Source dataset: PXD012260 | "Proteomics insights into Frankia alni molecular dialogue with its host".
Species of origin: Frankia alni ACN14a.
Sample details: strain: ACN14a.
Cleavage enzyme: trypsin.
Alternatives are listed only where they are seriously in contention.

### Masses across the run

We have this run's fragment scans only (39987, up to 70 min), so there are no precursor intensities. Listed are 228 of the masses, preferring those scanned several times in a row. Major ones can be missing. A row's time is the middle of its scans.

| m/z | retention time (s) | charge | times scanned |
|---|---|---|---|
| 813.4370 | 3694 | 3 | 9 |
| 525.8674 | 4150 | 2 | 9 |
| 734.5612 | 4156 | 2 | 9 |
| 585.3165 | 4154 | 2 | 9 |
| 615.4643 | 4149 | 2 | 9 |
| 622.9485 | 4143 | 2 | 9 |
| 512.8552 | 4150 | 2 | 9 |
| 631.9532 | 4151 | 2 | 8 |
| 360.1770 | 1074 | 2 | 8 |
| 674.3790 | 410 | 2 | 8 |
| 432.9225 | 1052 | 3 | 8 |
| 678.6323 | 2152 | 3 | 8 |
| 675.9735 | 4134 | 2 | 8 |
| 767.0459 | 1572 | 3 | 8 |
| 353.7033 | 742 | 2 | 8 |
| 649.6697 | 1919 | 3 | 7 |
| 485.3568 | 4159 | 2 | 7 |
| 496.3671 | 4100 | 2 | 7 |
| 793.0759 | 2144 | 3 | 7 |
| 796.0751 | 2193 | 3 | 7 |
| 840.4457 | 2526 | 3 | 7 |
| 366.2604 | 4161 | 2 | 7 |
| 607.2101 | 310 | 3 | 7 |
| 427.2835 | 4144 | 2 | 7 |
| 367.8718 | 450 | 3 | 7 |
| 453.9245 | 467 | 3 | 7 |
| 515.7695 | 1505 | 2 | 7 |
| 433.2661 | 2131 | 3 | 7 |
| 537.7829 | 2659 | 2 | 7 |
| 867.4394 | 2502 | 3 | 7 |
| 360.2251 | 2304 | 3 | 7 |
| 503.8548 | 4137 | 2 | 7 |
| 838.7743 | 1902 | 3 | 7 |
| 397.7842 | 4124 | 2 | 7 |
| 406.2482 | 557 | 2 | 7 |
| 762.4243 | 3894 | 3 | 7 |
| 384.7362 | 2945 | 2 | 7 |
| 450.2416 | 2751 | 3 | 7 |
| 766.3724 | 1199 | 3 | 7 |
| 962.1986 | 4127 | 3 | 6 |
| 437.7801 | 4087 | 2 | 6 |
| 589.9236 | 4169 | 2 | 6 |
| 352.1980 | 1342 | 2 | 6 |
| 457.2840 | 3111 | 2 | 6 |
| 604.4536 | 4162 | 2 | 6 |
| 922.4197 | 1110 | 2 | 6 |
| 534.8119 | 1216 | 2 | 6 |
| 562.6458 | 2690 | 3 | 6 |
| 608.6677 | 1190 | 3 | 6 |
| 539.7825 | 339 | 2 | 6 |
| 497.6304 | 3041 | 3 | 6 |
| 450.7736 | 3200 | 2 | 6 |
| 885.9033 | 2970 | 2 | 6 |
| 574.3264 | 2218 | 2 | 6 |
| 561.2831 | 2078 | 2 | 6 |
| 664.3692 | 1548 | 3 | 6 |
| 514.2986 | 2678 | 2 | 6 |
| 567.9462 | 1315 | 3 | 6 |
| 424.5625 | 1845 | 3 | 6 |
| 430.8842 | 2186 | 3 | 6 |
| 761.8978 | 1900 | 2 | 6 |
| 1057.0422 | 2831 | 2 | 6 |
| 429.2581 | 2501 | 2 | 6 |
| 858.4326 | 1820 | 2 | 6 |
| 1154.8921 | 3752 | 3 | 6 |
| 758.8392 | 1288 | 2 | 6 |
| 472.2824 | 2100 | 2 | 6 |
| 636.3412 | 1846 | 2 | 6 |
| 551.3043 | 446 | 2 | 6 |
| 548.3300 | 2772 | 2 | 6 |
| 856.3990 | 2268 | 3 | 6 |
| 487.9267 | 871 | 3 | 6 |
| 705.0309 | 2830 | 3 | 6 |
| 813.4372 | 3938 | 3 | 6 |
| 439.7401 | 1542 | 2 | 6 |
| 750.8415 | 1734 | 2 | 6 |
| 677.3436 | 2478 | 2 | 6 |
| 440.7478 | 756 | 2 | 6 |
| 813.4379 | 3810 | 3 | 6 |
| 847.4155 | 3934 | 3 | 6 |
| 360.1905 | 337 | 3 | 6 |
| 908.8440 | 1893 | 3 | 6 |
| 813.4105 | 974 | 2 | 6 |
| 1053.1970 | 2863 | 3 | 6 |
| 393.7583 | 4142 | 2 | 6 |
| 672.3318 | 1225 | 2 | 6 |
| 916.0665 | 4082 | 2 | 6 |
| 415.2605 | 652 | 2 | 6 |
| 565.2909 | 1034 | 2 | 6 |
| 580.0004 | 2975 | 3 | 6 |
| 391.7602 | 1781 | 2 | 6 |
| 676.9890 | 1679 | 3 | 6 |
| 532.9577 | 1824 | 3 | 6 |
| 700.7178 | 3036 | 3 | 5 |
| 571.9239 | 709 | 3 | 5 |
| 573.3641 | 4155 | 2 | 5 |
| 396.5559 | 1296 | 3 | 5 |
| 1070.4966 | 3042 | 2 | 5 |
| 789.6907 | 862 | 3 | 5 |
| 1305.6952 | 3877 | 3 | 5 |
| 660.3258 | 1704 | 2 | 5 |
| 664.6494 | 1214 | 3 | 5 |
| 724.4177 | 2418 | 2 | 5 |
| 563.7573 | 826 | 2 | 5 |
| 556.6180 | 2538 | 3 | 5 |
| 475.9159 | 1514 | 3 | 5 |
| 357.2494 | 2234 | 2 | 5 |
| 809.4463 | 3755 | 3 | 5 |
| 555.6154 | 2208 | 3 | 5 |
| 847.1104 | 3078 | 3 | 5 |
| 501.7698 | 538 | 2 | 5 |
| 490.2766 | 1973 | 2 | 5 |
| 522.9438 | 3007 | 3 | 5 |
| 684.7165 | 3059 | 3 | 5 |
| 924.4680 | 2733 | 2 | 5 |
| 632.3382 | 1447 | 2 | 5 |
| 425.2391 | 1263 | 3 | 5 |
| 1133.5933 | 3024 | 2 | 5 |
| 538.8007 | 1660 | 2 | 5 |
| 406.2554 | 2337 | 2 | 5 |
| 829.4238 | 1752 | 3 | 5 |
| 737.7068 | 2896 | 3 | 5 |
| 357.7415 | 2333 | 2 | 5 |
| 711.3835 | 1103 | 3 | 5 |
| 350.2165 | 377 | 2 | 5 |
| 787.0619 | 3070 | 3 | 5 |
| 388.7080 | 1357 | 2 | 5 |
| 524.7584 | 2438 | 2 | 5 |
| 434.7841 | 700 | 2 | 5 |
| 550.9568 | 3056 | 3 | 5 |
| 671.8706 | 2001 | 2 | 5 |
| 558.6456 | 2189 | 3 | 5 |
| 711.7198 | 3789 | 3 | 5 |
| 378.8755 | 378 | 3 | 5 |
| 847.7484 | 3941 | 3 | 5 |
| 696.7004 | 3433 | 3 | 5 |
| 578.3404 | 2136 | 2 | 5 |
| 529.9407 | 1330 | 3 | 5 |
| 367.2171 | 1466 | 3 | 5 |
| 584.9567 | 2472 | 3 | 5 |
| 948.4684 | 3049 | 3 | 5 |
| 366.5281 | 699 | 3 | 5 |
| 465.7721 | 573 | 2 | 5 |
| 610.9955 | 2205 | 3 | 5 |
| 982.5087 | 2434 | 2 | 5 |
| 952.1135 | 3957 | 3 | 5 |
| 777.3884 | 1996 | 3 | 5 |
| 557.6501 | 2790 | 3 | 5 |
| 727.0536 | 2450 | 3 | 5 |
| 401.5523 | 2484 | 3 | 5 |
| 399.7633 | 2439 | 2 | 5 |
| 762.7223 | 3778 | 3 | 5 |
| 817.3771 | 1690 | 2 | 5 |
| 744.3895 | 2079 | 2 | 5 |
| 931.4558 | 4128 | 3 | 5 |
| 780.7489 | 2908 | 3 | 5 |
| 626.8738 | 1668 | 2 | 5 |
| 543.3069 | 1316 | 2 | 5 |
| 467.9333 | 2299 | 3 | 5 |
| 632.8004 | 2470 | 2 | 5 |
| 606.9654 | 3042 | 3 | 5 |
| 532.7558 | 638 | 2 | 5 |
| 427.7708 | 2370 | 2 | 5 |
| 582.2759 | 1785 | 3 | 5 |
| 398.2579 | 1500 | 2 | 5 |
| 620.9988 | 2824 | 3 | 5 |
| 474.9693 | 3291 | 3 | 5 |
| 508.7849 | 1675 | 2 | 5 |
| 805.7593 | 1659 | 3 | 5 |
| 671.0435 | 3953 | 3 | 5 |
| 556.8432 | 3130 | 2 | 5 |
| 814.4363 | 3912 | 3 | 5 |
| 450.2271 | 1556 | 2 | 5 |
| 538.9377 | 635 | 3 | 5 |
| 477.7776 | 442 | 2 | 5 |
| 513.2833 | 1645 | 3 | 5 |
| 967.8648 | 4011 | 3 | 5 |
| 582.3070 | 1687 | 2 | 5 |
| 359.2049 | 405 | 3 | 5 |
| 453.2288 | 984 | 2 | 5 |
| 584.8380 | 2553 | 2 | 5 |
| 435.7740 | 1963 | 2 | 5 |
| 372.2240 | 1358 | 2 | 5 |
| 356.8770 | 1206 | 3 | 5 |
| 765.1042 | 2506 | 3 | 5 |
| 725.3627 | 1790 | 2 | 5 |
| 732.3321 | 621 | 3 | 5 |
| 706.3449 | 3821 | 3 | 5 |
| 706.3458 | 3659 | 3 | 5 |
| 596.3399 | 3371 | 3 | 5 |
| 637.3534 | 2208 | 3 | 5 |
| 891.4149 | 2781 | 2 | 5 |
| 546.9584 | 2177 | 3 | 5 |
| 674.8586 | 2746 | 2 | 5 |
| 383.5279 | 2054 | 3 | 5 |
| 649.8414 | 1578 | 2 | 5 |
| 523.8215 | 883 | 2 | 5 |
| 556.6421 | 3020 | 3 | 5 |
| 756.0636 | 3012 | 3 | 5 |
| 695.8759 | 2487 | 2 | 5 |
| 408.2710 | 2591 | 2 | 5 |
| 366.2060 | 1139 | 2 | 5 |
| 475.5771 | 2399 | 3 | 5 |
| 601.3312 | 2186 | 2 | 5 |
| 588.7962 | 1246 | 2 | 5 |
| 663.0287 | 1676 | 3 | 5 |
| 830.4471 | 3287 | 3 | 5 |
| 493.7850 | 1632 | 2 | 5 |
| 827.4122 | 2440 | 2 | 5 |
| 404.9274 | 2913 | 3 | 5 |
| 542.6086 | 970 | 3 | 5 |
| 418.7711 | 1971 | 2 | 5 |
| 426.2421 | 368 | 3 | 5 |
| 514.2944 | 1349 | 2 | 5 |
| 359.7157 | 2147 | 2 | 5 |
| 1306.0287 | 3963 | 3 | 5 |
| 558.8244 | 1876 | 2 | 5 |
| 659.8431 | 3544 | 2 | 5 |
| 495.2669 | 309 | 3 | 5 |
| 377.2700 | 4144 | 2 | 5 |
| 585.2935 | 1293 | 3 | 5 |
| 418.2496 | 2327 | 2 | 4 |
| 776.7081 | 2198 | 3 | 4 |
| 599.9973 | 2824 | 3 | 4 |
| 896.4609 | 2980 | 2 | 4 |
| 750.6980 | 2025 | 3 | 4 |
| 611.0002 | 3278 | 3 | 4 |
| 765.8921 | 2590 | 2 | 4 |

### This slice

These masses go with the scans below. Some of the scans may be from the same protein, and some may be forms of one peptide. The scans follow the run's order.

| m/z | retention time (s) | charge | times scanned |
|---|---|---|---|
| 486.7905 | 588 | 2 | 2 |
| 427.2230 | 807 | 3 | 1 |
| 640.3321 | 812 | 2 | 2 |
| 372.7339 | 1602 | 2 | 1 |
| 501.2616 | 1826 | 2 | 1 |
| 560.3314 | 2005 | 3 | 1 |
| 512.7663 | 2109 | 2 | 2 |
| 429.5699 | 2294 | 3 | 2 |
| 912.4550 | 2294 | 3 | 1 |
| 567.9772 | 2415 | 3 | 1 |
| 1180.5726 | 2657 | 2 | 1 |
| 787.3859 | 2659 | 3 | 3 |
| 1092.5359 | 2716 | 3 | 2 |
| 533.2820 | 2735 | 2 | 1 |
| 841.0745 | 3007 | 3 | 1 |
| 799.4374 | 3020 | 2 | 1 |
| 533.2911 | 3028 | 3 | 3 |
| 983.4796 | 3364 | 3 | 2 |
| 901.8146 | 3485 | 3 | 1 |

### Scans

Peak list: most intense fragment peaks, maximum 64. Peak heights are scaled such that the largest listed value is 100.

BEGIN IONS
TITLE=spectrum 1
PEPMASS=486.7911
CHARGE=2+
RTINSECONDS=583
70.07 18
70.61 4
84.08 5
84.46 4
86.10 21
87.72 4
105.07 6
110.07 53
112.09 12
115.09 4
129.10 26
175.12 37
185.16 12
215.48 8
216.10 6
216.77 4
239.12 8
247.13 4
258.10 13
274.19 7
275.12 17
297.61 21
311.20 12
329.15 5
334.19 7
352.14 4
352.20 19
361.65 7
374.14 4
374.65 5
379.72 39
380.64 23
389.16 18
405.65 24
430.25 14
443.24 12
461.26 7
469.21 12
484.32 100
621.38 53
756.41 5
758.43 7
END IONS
Interpretation: ITHHPVLR (99%)
Fragment assignments: 70.07 -> imm(P); 86.10 -> imm(L/I); 110.07 -> imm(H); 112.09 -> imm(R-NH3); 175.12 -> y1; 239.12 -> int(TH); 247.13 -> int(HH-CO); 275.12 -> int(HH); 311.20 -> y5^2; 334.19 -> b3-H2O; 352.20 -> b3; 379.72 -> y6^2; 430.25 -> y7^2; 484.32 -> y4; 621.38 -> y5

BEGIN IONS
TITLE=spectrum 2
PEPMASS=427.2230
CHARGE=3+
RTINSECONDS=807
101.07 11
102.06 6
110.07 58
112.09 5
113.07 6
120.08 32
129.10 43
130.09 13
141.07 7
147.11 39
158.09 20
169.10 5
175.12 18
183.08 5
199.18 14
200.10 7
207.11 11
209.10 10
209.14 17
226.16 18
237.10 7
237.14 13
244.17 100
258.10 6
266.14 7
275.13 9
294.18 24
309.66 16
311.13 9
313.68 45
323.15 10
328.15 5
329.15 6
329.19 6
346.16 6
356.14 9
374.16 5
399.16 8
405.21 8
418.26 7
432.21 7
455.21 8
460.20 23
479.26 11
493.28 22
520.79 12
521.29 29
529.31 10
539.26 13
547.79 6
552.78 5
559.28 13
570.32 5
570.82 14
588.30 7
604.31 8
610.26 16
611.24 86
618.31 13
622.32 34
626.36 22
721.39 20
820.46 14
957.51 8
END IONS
Interpretation: NAHHVVEAQFK (99%)
Fragment assignments: 101.07 -> imm(Q); 102.06 -> imm(E); 110.07 -> imm(H); 120.08 -> imm(F); 129.10 -> y1-H2O; 130.09 -> y1-NH3; 147.11 -> y1; 158.09 -> a2; 294.18 -> y2; 311.13 -> int(EAQ-H2O); 323.15 -> b3; 329.15 -> int(EAQ); 346.16 -> int(AHH); 405.21 -> y3-NH3; 432.21 -> a4; 460.20 -> b4; 479.26 -> y8^2; 493.28 -> y4; 547.79 -> y9^2; 559.28 -> b5; 604.31 -> y5-H2O; 622.32 -> y5; 721.39 -> y6; 820.46 -> y7; 957.51 -> y8

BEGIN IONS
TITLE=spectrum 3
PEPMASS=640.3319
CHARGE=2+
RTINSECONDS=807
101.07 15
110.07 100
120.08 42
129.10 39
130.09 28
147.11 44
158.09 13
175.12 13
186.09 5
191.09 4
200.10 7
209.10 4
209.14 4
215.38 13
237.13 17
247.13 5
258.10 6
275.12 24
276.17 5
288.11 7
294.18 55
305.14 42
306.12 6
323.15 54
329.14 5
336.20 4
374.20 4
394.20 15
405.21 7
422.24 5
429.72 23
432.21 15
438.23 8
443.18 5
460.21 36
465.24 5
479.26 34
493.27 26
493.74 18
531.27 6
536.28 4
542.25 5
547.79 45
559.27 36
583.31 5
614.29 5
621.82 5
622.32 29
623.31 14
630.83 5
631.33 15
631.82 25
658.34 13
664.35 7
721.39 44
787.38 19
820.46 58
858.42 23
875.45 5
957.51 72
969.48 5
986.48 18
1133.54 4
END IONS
Same neutral mass as scan 2, at another charge and at about the same time. The peaks in common include that scan's y2, y4, y5, y6, y7, y8, y8^2 and y9^2.
Interpretation: NAHHVVEAQFK (99%)
Fragment assignments: 101.07 -> imm(Q); 110.07 -> imm(H); 120.08 -> imm(F); 129.10 -> y1-H2O; 130.09 -> y1-NH3; 147.11 -> y1; 158.09 -> a2; 186.09 -> b2; 200.10 -> int(AQ); 209.10 -> int(AH); 209.14 -> int(HV-CO); 237.13 -> int(HV); 247.13 -> int(HH-CO); 275.12 -> int(HH); 276.17 -> y2-H2O; 294.18 -> y2; 305.14 -> b3-H2O; 306.12 -> b3-NH3; 323.15 -> b3; 329.14 -> int(EAQ); 336.20 -> int(HVV); 374.20 -> int(HHV); 394.20 -> b7^2; 405.21 -> y3-NH3; 422.24 -> y3; 429.72 -> b8^2; 432.21 -> a4; 443.18 -> b4-NH3; 460.21 -> b4; 465.24 -> int(HVVE); 479.26 -> y8^2; 493.27 -> y4; 493.74 -> b9^2; 531.27 -> a5; 542.25 -> b5-NH3; 547.79 -> y9^2; 559.27 -> b5; 583.31 -> y10^2; 622.32 -> y5; 631.33 -> precursor-H2O^2; 631.82 -> precursor-NH3^2; 658.34 -> b6; 721.39 -> y6; 787.38 -> b7; 820.46 -> y7; 858.42 -> b8; 957.51 -> y8; 986.48 -> b9; 1133.54 -> b10

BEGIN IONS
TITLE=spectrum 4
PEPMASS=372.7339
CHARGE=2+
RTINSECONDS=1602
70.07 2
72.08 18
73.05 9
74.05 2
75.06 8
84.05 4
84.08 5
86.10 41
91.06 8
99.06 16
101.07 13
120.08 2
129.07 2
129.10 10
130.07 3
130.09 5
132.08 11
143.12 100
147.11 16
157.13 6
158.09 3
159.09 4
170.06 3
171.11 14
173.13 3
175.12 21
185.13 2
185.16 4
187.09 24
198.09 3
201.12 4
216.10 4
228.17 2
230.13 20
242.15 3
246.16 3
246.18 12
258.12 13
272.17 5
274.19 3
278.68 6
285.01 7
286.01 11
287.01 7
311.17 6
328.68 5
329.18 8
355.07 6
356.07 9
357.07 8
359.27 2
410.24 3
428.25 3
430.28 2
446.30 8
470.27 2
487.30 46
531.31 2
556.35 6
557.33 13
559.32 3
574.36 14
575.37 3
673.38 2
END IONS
Interpretation: GIQSIVK (99%)
Fragment assignments: 72.08 -> imm(V); 84.05 -> imm(Q-NH3); 84.08 -> imm(K-NH3); 86.10 -> imm(L/I); 101.07 -> imm(Q); 129.10 -> y1-H2O; 130.09 -> y1-NH3; 143.12 -> a2; 147.11 -> y1; 171.11 -> b2; 173.13 -> int(SI-CO); 198.09 -> int(QS-H2O); 201.12 -> int(SI); 216.10 -> int(QS); 228.17 -> y2-H2O; 242.15 -> int(IQ); 246.18 -> y2; 278.68 -> y5-H2O^2; 311.17 -> int(IQS-H2O); 329.18 -> int(IQS); 359.27 -> y3; 428.25 -> int(QSIV); 446.30 -> y4; 556.35 -> y5-H2O; 557.33 -> y5-NH3; 574.36 -> y5

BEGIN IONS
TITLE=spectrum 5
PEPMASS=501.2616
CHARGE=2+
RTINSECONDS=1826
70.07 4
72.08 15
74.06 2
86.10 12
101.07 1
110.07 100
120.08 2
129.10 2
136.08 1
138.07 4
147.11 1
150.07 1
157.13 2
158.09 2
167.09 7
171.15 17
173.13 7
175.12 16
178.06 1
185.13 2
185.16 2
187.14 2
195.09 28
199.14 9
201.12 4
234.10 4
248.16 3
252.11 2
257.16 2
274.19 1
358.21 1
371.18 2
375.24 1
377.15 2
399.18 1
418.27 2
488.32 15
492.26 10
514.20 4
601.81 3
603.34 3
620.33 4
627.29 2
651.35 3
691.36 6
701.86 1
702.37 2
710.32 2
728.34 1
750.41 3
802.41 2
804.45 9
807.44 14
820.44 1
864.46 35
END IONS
Interpretation: HGGFDLTVR (99%)
Fragment assignments: 72.08 -> imm(V); 74.06 -> imm(T); 86.10 -> imm(L/I); 110.07 -> imm(H); 120.08 -> imm(F); 158.09 -> y1-NH3; 167.09 -> a2; 173.13 -> int(TV-CO); 175.12 -> y1; 195.09 -> b2; 201.12 -> int(TV); 234.10 -> b3-H2O; 252.11 -> b3; 257.16 -> y2-NH3; 274.19 -> y2; 358.21 -> y3-NH3; 371.18 -> a4; 375.24 -> y3; 377.15 -> int(GGFD); 399.18 -> b4; 488.32 -> y4; 492.26 -> precursor-H2O^2; 514.20 -> b5; 603.34 -> y5; 627.29 -> b6; 710.32 -> b7-H2O; 728.34 -> b7; 750.41 -> y6; 807.44 -> y7; 864.46 -> y8
Probably co-isolated: VVLASDGITK/2 at m/z 501.80, with 147.11 -> y1; 199.14 -> b2; 248.16 -> y2; 418.27 -> y4; 620.33 -> y6; 691.36 -> y7; 804.45 -> y8

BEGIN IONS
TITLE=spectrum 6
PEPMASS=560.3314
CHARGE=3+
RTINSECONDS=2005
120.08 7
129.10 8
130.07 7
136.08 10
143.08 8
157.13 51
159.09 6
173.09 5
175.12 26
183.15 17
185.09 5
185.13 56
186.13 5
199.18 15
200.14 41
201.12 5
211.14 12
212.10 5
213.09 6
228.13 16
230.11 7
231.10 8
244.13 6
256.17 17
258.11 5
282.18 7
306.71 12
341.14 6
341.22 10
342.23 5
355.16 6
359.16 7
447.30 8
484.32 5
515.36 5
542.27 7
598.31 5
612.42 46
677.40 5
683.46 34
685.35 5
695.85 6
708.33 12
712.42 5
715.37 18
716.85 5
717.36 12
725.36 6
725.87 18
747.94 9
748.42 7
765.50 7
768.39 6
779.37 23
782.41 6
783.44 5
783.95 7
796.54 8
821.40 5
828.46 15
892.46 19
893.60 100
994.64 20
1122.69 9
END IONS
Interpretation: IAAATEQTPIAPIVRK (99%)
Fragment assignments: 129.10 -> y1-H2O; 143.08 -> int(AA); 157.13 -> a2; 173.09 -> int(AT); 183.15 -> int(PI-CO); 185.13 -> b2; 211.14 -> int(PI); 212.10 -> int(QT-H2O); 213.09 -> int(TE-H2O); 230.11 -> int(QT); 231.10 -> int(TE); 244.13 -> int(AAT); 256.17 -> b3; 258.11 -> int(EQ); 282.18 -> int(PIA); 306.71 -> y5^2; 341.14 -> int(TEQ-H2O); 342.23 -> y6^2; 359.16 -> int(TEQ); 447.30 -> y8^2; 515.36 -> y4; 612.42 -> y5; 683.46 -> y6; 685.35 -> b7; 712.42 -> y13^2; 747.94 -> y14^2; 768.39 -> b8-H2O; 796.54 -> y7; 893.60 -> y8; 994.64 -> y9; 1122.69 -> y10

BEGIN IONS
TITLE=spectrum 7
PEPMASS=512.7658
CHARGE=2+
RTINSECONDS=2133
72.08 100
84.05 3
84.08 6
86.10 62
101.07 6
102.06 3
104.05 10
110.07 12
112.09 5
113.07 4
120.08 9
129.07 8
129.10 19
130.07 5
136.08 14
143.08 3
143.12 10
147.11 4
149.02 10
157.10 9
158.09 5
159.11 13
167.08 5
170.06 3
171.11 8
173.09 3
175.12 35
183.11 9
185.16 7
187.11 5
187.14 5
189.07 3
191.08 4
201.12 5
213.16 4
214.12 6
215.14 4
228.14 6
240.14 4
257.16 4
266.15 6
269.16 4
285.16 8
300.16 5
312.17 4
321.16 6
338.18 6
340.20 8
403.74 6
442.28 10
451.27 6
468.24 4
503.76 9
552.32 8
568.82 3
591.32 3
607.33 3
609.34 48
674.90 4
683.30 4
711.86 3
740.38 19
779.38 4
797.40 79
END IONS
Interpretation: AGVGMGTLYR (99%)
Fragment assignments: 72.08 -> imm(V); 86.10 -> imm(L/I); 101.07 -> a2; 104.05 -> imm(M); 112.09 -> imm(R-NH3); 129.07 -> b2; 129.10 -> int(GV-CO); 136.08 -> imm(Y); 157.10 -> int(GV); 158.09 -> y1-NH3; 175.12 -> y1; 187.14 -> int(TL-CO); 189.07 -> int(GM); 214.12 -> int(GVG); 215.14 -> int(TL); 228.14 -> b3; 257.16 -> a4; 285.16 -> b4; 321.16 -> y2-NH3; 338.18 -> y2; 451.27 -> y3; 468.24 -> y9-H2O^2; 503.76 -> precursor-H2O^2; 552.32 -> y4; 591.32 -> y5-H2O; 609.34 -> y5; 740.38 -> y6; 779.38 -> y7-H2O; 797.40 -> y7

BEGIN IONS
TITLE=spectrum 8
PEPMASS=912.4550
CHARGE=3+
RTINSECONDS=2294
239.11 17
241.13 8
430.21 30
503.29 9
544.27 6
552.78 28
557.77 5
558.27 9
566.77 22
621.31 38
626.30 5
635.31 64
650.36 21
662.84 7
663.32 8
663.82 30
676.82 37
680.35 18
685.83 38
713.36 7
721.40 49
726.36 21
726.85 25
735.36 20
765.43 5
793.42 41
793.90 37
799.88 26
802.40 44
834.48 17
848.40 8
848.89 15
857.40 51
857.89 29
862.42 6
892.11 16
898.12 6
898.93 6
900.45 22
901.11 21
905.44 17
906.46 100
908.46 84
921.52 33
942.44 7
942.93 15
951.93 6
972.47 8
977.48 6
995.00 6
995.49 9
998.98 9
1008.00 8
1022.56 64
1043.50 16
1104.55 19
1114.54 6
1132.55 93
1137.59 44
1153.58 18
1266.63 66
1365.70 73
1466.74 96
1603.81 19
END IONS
Interpretation: TRGDLHIDSHHTVEDTSIAFGSALR (99%)
Fragment assignments: 239.11 -> int(HT); 241.13 -> b2-NH3; 430.21 -> b4; 503.29 -> y5; 557.77 -> b10-H2O^2; 558.27 -> b10-NH3^2; 566.77 -> b10^2; 626.30 -> b11-H2O^2; 635.31 -> b11^2; 650.36 -> y6; 663.32 -> b6-NH3; 676.82 -> b12-H2O^2; 680.35 -> b6; 685.83 -> b12^2; 721.40 -> y7; 726.36 -> b13-H2O^2; 726.85 -> b13-NH3^2; 735.36 -> b13^2; 765.43 -> a7; 793.42 -> b7; 793.90 -> y15-NH3^2; 799.88 -> b14^2; 802.40 -> y15^2; 834.48 -> y8; 848.40 -> b15-H2O^2; 848.89 -> b15-NH3^2; 857.40 -> b15^2; 862.42 -> y16-NH3^2; 898.93 -> b16-H2O^2; 905.44 -> y17-H2O^2; 906.46 -> precursor-H2O^3; 908.46 -> b8; 921.52 -> y9; 942.44 -> b17-H2O^2; 942.93 -> b17-NH3^2; 977.48 -> b9-H2O; 995.49 -> b9; 998.98 -> b18-H2O^2; 1008.00 -> b18^2; 1022.56 -> y10; 1043.50 -> b19^2; 1104.55 -> a10; 1114.54 -> b10-H2O; 1132.55 -> b10; 1137.59 -> y11; 1153.58 -> y21^2; 1266.63 -> y12; 1365.70 -> y13; 1466.74 -> y14; 1603.81 -> y15

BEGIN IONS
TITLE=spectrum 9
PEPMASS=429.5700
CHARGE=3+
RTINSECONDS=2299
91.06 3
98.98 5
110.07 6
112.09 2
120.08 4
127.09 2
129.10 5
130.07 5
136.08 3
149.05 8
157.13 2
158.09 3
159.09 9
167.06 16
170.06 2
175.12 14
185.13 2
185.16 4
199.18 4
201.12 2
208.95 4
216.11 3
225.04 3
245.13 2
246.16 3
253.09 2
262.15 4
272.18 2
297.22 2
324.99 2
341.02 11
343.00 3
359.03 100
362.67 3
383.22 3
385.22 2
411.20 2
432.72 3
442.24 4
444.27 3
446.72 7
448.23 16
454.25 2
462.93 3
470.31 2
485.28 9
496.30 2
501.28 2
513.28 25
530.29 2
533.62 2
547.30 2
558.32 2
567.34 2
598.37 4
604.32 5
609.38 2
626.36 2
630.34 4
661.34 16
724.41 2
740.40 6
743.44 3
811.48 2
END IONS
Interpretation: RLDGAIGGVWSR (99%)
Fragment assignments: 112.09 -> imm(R-NH3); 127.09 -> b2-NH3^2; 158.09 -> y1-NH3; 159.09 -> imm(W); 175.12 -> y1; 216.11 -> y3-NH3^2; 245.13 -> y2-NH3; 262.15 -> y2; 385.22 -> b3; 442.24 -> b4; 448.23 -> y3; 485.28 -> a5; 513.28 -> b5; 547.30 -> y4; 598.37 -> a6; 604.32 -> y5; 626.36 -> b6; 661.34 -> y6; 740.40 -> b8

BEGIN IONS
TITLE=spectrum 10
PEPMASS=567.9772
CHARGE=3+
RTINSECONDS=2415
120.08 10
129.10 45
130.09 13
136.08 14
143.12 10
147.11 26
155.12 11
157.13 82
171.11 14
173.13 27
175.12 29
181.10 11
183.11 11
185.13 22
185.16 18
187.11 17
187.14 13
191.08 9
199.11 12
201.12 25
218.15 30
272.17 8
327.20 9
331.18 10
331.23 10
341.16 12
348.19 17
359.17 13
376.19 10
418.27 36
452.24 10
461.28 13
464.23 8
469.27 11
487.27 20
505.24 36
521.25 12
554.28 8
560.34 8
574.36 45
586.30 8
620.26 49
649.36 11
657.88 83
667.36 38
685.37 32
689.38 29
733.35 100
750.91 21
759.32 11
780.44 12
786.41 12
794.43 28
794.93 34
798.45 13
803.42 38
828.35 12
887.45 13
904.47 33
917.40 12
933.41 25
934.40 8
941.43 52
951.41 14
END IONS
Interpretation: AGVVGLGMIGGGVAVSMAR (55%)
Fragment assignments: 175.12 -> y1; 327.20 -> b4; 464.23 -> y4; 667.36 -> b8-H2O; 685.37 -> b8; 780.44 -> b9-H2O; 798.45 -> b9; 887.45 -> y10-NH3; 904.47 -> y10

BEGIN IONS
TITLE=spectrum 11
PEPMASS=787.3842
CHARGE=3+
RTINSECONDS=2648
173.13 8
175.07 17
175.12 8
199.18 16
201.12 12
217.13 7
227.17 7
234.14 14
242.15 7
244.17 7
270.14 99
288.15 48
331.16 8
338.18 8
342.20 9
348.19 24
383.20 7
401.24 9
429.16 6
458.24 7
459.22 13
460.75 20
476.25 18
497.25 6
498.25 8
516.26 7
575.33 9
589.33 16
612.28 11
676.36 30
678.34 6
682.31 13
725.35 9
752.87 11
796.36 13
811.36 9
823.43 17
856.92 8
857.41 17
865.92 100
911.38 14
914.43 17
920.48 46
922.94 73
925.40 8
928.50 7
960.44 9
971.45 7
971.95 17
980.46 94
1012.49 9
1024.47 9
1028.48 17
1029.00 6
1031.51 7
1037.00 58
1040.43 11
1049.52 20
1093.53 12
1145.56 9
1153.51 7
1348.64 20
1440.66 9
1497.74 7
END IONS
Interpretation: SSLLDNPERPSDEPFSLQNSK (99%)
Fragment assignments: 173.13 -> int(SL-CO); 175.07 -> b2; 199.18 -> int(LL-CO); 201.12 -> int(SL); 227.17 -> int(LL); 234.14 -> y2; 242.15 -> int(LQ); 270.14 -> b3-H2O; 288.15 -> b3; 331.16 -> y3-NH3; 342.20 -> int(LLD); 348.19 -> y3; 401.24 -> b4; 458.24 -> y4-H2O; 459.22 -> y4-NH3; 460.75 -> y8^2; 476.25 -> y4; 497.25 -> int(NPER); 498.25 -> b5-H2O; 516.26 -> b5; 589.33 -> y5; 676.36 -> y6; 682.31 -> int(PERPSD); 752.87 -> y13^2; 823.43 -> y7; 856.92 -> y15-H2O^2; 857.41 -> y15-NH3^2; 865.92 -> y15^2; 914.43 -> y16-NH3^2; 920.48 -> y8; 922.94 -> y16^2; 971.45 -> y17-H2O^2; 971.95 -> y17-NH3^2; 980.46 -> y17^2; 1028.48 -> y18-NH3^2; 1031.51 -> y9-H2O; 1037.00 -> y18^2; 1049.52 -> y9; 1093.53 -> y19^2; 1348.64 -> y12; 1440.66 -> b13

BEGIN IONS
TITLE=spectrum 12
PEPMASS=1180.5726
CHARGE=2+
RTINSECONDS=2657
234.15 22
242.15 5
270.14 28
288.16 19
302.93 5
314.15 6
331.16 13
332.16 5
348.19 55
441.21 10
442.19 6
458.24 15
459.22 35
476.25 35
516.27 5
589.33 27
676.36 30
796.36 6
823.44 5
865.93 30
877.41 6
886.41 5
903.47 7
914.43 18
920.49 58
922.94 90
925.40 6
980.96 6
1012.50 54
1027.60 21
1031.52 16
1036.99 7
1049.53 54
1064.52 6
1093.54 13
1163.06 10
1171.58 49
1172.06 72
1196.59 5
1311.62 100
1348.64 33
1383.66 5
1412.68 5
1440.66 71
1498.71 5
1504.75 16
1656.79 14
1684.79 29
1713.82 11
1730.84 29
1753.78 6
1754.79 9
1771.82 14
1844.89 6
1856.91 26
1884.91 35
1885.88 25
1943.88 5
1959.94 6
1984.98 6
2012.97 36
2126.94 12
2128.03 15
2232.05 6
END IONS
The same neutral mass as scan 11, in a different charge state and at about the same time. Recurring here: that scan's y7, y8, y9, y12, y15^2, y16^2, y18^2 and y19^2.
Interpretation: SSLLDNPERPSDEPFSLQNSK (99%)
Fragment assignments: 234.15 -> y2; 242.15 -> int(LQ); 270.14 -> b3-H2O; 288.16 -> b3; 314.15 -> int(PFS-H2O); 331.16 -> y3-NH3; 332.16 -> int(PFS); 348.19 -> y3; 458.24 -> y4-H2O; 459.22 -> y4-NH3; 476.25 -> y4; 516.27 -> b5; 589.33 -> y5; 676.36 -> y6; 823.44 -> y7; 865.93 -> y15^2; 877.41 -> b16-H2O^2; 886.41 -> b16^2; 903.47 -> y8-NH3; 914.43 -> y16-NH3^2; 920.49 -> y8; 922.94 -> y16^2; 1012.50 -> b9; 1031.52 -> y9-H2O; 1036.99 -> y18^2; 1049.53 -> y9; 1093.54 -> y19^2; 1171.58 -> precursor-H2O^2; 1172.06 -> precursor-NH3^2; 1196.59 -> b11; 1311.62 -> b12; 1348.64 -> y12; 1440.66 -> b13; 1504.75 -> y13; 1656.79 -> a15; 1684.79 -> b15; 1713.82 -> y15-NH3; 1730.84 -> y15; 1754.79 -> b16-NH3; 1771.82 -> b16; 1844.89 -> y16; 1856.91 -> a17; 1884.91 -> b17; 1984.98 -> a18; 2012.97 -> b18

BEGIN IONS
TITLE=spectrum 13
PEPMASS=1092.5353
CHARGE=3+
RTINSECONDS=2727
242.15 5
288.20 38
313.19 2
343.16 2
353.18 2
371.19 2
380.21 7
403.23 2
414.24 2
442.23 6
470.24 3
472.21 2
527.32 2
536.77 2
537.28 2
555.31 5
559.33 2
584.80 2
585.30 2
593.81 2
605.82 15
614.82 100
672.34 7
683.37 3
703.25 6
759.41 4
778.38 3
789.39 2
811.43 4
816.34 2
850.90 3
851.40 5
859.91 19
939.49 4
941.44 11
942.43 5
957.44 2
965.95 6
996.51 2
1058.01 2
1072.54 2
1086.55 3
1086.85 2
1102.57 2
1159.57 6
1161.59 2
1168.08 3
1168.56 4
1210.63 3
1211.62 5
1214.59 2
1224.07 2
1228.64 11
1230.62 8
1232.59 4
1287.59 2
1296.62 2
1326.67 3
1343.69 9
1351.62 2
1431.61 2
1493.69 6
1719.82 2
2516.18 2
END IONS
Interpretation: no reliable match
Several fragments fit a peptide of similar m/z: AAVAELQQQGYALPDYPDDPRTDAERDIR/3 at m/z 1091.87, with 242.15 -> b3; 288.20 -> y2; 313.19 -> b4; 403.23 -> y3; 442.23 -> b5; 555.31 -> b6; 559.33 -> y4; 683.37 -> b7; 759.41 -> y6; 811.43 -> b8; 939.49 -> b9; 996.51 -> b10; 1159.57 -> b11; 1228.64 -> y10; 1343.69 -> b13

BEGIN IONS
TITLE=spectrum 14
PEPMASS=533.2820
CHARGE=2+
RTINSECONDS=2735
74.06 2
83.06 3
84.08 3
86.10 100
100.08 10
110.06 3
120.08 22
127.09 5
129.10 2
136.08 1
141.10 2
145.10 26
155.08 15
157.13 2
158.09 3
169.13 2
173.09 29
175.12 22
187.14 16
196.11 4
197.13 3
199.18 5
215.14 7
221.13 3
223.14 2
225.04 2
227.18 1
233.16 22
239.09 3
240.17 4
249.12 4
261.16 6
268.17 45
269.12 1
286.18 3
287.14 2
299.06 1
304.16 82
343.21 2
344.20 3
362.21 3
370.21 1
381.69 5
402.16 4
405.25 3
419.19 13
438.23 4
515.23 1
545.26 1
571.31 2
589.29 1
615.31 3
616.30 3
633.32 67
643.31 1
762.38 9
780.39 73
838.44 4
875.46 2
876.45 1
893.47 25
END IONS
Interpretation: ATLFTIDER (99%)
Fragment assignments: 74.06 -> imm(T); 86.10 -> imm(L/I); 120.08 -> imm(F); 145.10 -> a2; 155.08 -> b2-H2O; 158.09 -> y1-NH3; 173.09 -> b2; 175.12 -> y1; 187.14 -> int(TL-CO); 197.13 -> int(TL-H2O); 215.14 -> int(TL); 221.13 -> int(FT-CO); 233.16 -> int(LF-CO); 249.12 -> int(FT); 261.16 -> int(LF); 268.17 -> b3-H2O; 286.18 -> b3; 287.14 -> y2-NH3; 304.16 -> y2; 344.20 -> int(TLF-H2O); 362.21 -> int(TLF); 381.69 -> y6-H2O^2; 402.16 -> y3-NH3; 419.19 -> y3; 438.23 -> y7-H2O^2; 615.31 -> y5-H2O; 633.32 -> y5; 762.38 -> y6-H2O; 780.39 -> y6; 875.46 -> y7-H2O; 876.45 -> y7-NH3; 893.47 -> y7

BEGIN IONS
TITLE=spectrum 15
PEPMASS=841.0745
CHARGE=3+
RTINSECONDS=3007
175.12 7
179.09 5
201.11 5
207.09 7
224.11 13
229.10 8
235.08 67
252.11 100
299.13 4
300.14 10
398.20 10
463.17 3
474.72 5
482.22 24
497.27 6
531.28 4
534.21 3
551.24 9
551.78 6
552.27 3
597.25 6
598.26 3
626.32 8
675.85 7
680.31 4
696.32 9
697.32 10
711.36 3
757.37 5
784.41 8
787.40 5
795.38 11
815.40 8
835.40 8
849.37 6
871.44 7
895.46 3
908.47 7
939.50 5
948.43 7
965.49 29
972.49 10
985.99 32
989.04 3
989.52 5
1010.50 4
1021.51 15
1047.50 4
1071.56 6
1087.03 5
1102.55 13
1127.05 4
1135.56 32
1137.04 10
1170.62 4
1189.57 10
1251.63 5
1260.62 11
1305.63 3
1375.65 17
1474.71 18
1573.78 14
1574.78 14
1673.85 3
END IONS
Interpretation: NHPMAPSNVVVDASHGLVVDFC[Carbamidomethyl]R (99%)
Fragment assignments: 175.12 -> y1; 201.11 -> int(PM-CO); 224.11 -> a2; 229.10 -> int(PM); 235.08 -> b2-NH3; 252.11 -> b2; 299.13 -> int(PSN); 300.14 -> int(PMA); 398.20 -> int(PSNV); 463.17 -> b4-NH3; 474.72 -> b9^2; 482.22 -> y3; 497.27 -> int(PSNVV); 534.21 -> b5-NH3; 551.24 -> b5; 551.78 -> y9^2; 597.25 -> y4; 696.32 -> y5; 757.37 -> y21^3; 787.40 -> y14^2; 795.38 -> y6; 835.40 -> precursor-NH3^3; 849.37 -> b8; 908.47 -> y7; 948.43 -> b9; 965.49 -> y8; 985.99 -> y18^2; 1021.51 -> y19^2; 1047.50 -> b10; 1087.03 -> y20^2; 1102.55 -> y9; 1127.05 -> y21-NH3^2; 1135.56 -> y21^2; 1189.57 -> y10; 1260.62 -> y11; 1375.65 -> y12; 1474.71 -> y13; 1573.78 -> y14; 1574.78 -> y14 13C

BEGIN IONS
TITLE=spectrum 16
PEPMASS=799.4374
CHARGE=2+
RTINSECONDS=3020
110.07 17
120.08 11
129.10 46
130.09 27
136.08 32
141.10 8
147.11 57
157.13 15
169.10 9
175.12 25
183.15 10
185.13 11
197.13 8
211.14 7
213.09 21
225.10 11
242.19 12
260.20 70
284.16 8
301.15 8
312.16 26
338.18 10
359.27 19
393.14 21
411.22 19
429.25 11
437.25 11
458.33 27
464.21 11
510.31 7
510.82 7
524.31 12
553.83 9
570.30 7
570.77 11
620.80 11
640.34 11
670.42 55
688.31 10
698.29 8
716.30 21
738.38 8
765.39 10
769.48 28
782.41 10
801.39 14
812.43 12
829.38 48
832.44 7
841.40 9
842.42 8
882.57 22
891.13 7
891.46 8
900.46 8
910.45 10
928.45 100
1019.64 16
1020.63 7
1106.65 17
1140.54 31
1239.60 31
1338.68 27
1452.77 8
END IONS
Interpretation: YGGDVSHLVPDVVLK (90%)
Fragment assignments: 110.07 -> imm(H); 129.10 -> y1-H2O; 130.09 -> y1-NH3; 136.08 -> imm(Y); 147.11 -> y1; 197.13 -> int(VP); 213.09 -> int(PD); 225.10 -> int(SH); 242.19 -> y2-H2O; 260.20 -> y2; 312.16 -> int(VPD); 338.18 -> int(SHL); 359.27 -> y3; 393.14 -> b4; 411.22 -> int(VPDV); 437.25 -> int(VSHL); 458.33 -> y4; 510.31 -> y9^2; 524.31 -> int(PDVVL); 553.83 -> y10^2; 570.77 -> b11^2; 670.42 -> y6; 688.31 -> a7; 698.29 -> b7-H2O; 716.30 -> b7; 769.48 -> y7; 801.39 -> a8; 829.38 -> b8; 882.57 -> y8; 900.46 -> a9; 910.45 -> b9-H2O; 928.45 -> b9; 1106.65 -> y10; 1140.54 -> b11; 1239.60 -> b12; 1338.68 -> b13

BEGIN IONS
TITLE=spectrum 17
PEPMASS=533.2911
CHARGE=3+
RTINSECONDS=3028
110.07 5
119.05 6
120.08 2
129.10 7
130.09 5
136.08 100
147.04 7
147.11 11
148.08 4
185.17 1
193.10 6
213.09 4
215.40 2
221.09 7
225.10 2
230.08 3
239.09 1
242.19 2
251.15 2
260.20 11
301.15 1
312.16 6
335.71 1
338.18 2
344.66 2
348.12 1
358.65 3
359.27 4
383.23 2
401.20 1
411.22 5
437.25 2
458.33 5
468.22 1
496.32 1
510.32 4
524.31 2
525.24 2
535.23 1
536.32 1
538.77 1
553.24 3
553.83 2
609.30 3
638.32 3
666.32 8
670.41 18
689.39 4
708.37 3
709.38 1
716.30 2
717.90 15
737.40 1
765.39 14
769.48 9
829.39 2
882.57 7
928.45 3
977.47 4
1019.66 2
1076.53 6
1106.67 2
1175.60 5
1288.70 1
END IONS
Same neutral mass as scan 16, at another charge and at about the same time. Recurring here: scan 16's y2, y3, y4, y6, y7, y8, y9^2 and y10^2.
Interpretation: YGGDVSHLVPDVVLK (99%)
Fragment assignments: 110.07 -> imm(H); 129.10 -> y1-H2O; 130.09 -> y1-NH3; 136.08 -> imm(Y); 147.11 -> y1; 193.10 -> a2; 213.09 -> int(PD); 221.09 -> b2; 225.10 -> int(SH); 230.08 -> int(GGD); 242.19 -> y2-H2O; 251.15 -> int(HL); 260.20 -> y2; 312.16 -> int(VPD); 335.71 -> y6^2; 338.18 -> int(SHL); 358.65 -> b7^2; 359.27 -> y3; 411.22 -> int(VPDV); 437.25 -> int(VSHL); 458.33 -> y4; 510.32 -> y9^2; 524.31 -> int(PDVVL); 553.83 -> y10^2; 670.41 -> y6; 689.39 -> y13^2; 716.30 -> b7; 717.90 -> y14^2; 769.48 -> y7; 829.39 -> b8; 882.57 -> y8; 928.45 -> b9

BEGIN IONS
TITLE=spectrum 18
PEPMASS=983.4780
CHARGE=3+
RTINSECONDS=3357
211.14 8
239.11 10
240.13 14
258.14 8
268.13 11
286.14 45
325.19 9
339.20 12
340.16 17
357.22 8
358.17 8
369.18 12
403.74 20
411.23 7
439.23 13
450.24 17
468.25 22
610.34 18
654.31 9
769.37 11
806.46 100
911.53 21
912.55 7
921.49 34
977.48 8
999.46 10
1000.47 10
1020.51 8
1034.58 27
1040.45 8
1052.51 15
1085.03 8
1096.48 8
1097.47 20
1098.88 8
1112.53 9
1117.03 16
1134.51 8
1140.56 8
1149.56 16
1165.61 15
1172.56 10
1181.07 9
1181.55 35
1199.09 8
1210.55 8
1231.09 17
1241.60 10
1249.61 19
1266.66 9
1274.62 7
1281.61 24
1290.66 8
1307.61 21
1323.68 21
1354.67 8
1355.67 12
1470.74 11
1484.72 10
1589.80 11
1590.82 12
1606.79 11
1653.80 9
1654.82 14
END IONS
Interpretation: unidentified
Several fragments fit a peptide of similar m/z: EGVVTVEESNTFGLELELTEGM[Oxidation]RFDK/3 at m/z 982.48, with 286.14 -> b3; 769.37 -> y6; 999.46 -> y8; 1112.53 -> y9; 1354.67 -> y11

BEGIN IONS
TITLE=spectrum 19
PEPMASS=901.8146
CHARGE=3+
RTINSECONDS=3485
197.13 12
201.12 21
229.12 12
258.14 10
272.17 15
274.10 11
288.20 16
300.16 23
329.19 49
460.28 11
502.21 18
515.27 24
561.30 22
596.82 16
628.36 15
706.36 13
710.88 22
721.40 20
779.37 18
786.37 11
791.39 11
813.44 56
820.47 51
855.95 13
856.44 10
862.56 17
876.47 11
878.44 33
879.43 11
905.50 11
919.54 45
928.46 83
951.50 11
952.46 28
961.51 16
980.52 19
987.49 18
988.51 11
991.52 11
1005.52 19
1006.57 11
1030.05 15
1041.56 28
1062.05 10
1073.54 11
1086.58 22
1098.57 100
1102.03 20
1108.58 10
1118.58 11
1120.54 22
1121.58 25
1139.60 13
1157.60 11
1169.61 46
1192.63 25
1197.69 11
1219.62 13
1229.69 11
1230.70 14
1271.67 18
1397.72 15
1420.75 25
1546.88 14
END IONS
Interpretation: unknown

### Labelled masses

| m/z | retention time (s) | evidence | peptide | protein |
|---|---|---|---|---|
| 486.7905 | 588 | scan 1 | ITHHPVLR | Golgi phosphoprotein 3 (GPP34) (Q0RGD3) |
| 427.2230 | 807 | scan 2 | NAHHVVEAQFK | hisB |
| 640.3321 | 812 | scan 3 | NAHHVVEAQFK | hisB |
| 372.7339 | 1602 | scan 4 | GIQSIVK | coaD |
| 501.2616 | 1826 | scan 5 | HGGFDLTVR | hisB |
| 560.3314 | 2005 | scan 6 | IAAATEQTPIAPIVRK | Golgi phosphoprotein 3 (GPP34) (Q0RGD3) |
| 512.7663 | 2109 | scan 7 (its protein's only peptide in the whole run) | AGVGMGTLYR | TetR family transcriptional regulator (Q0RB19) (rests on one peptide) |
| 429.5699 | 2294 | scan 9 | RLDGAIGGVWSR | Golgi phosphoprotein 3 (GPP34) (Q0RGD3) |
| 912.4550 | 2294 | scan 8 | TRGDLHIDSHHTVEDTSIAFGSALR | hisB |
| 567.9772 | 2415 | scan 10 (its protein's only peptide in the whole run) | AGVVGLGMIGGGVAVSMAR (uncertain) | 3-hydroxyisobutyrate dehydrogenase (Q0RIL5), if the peptide is right (rests on one peptide) |
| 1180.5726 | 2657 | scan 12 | SSLLDNPERPSDEPFSLQNSK | AIM24 family protein (Q0RHB4) |
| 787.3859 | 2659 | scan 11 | SSLLDNPERPSDEPFSLQNSK | AIM24 family protein (Q0RHB4) |
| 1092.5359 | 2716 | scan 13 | no label | - |
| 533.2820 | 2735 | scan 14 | ATLFTIDER | coaD |
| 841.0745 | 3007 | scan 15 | NHPMAPSNVVVDASHGLVVDFC[Carbamidomethyl]R | coaD |
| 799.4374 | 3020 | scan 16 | YGGDVSHLVPDVVLK | coaD |
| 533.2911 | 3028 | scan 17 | YGGDVSHLVPDVVLK | coaD |
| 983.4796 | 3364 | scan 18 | no label | - |
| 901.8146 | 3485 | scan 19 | no label | - |

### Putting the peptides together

- Scans 1, 6 and 9: 3 peptides of Golgi phosphoprotein 3 (GPP34) (FRAAL4814, Q0RGD3). These scans cover residues 85-96, 119-126 and 181-196 of its 220 residues.
- Scans 2, 3, 5 and 8: 3 peptides of Imidazoleglycerol-phosphate dehydratase (hisB, Q0RFU8). These scans cover residues 47-80 and 159-169 of its 195 residues.
- Scans 4, 14, 15, 16 and 17: 4 peptides of Phosphopantetheine adenylyltransferase (coaD, Q0RDM7). These scans cover residues 42-50, 60-82, 85-91 and 140-154 of its 162 residues.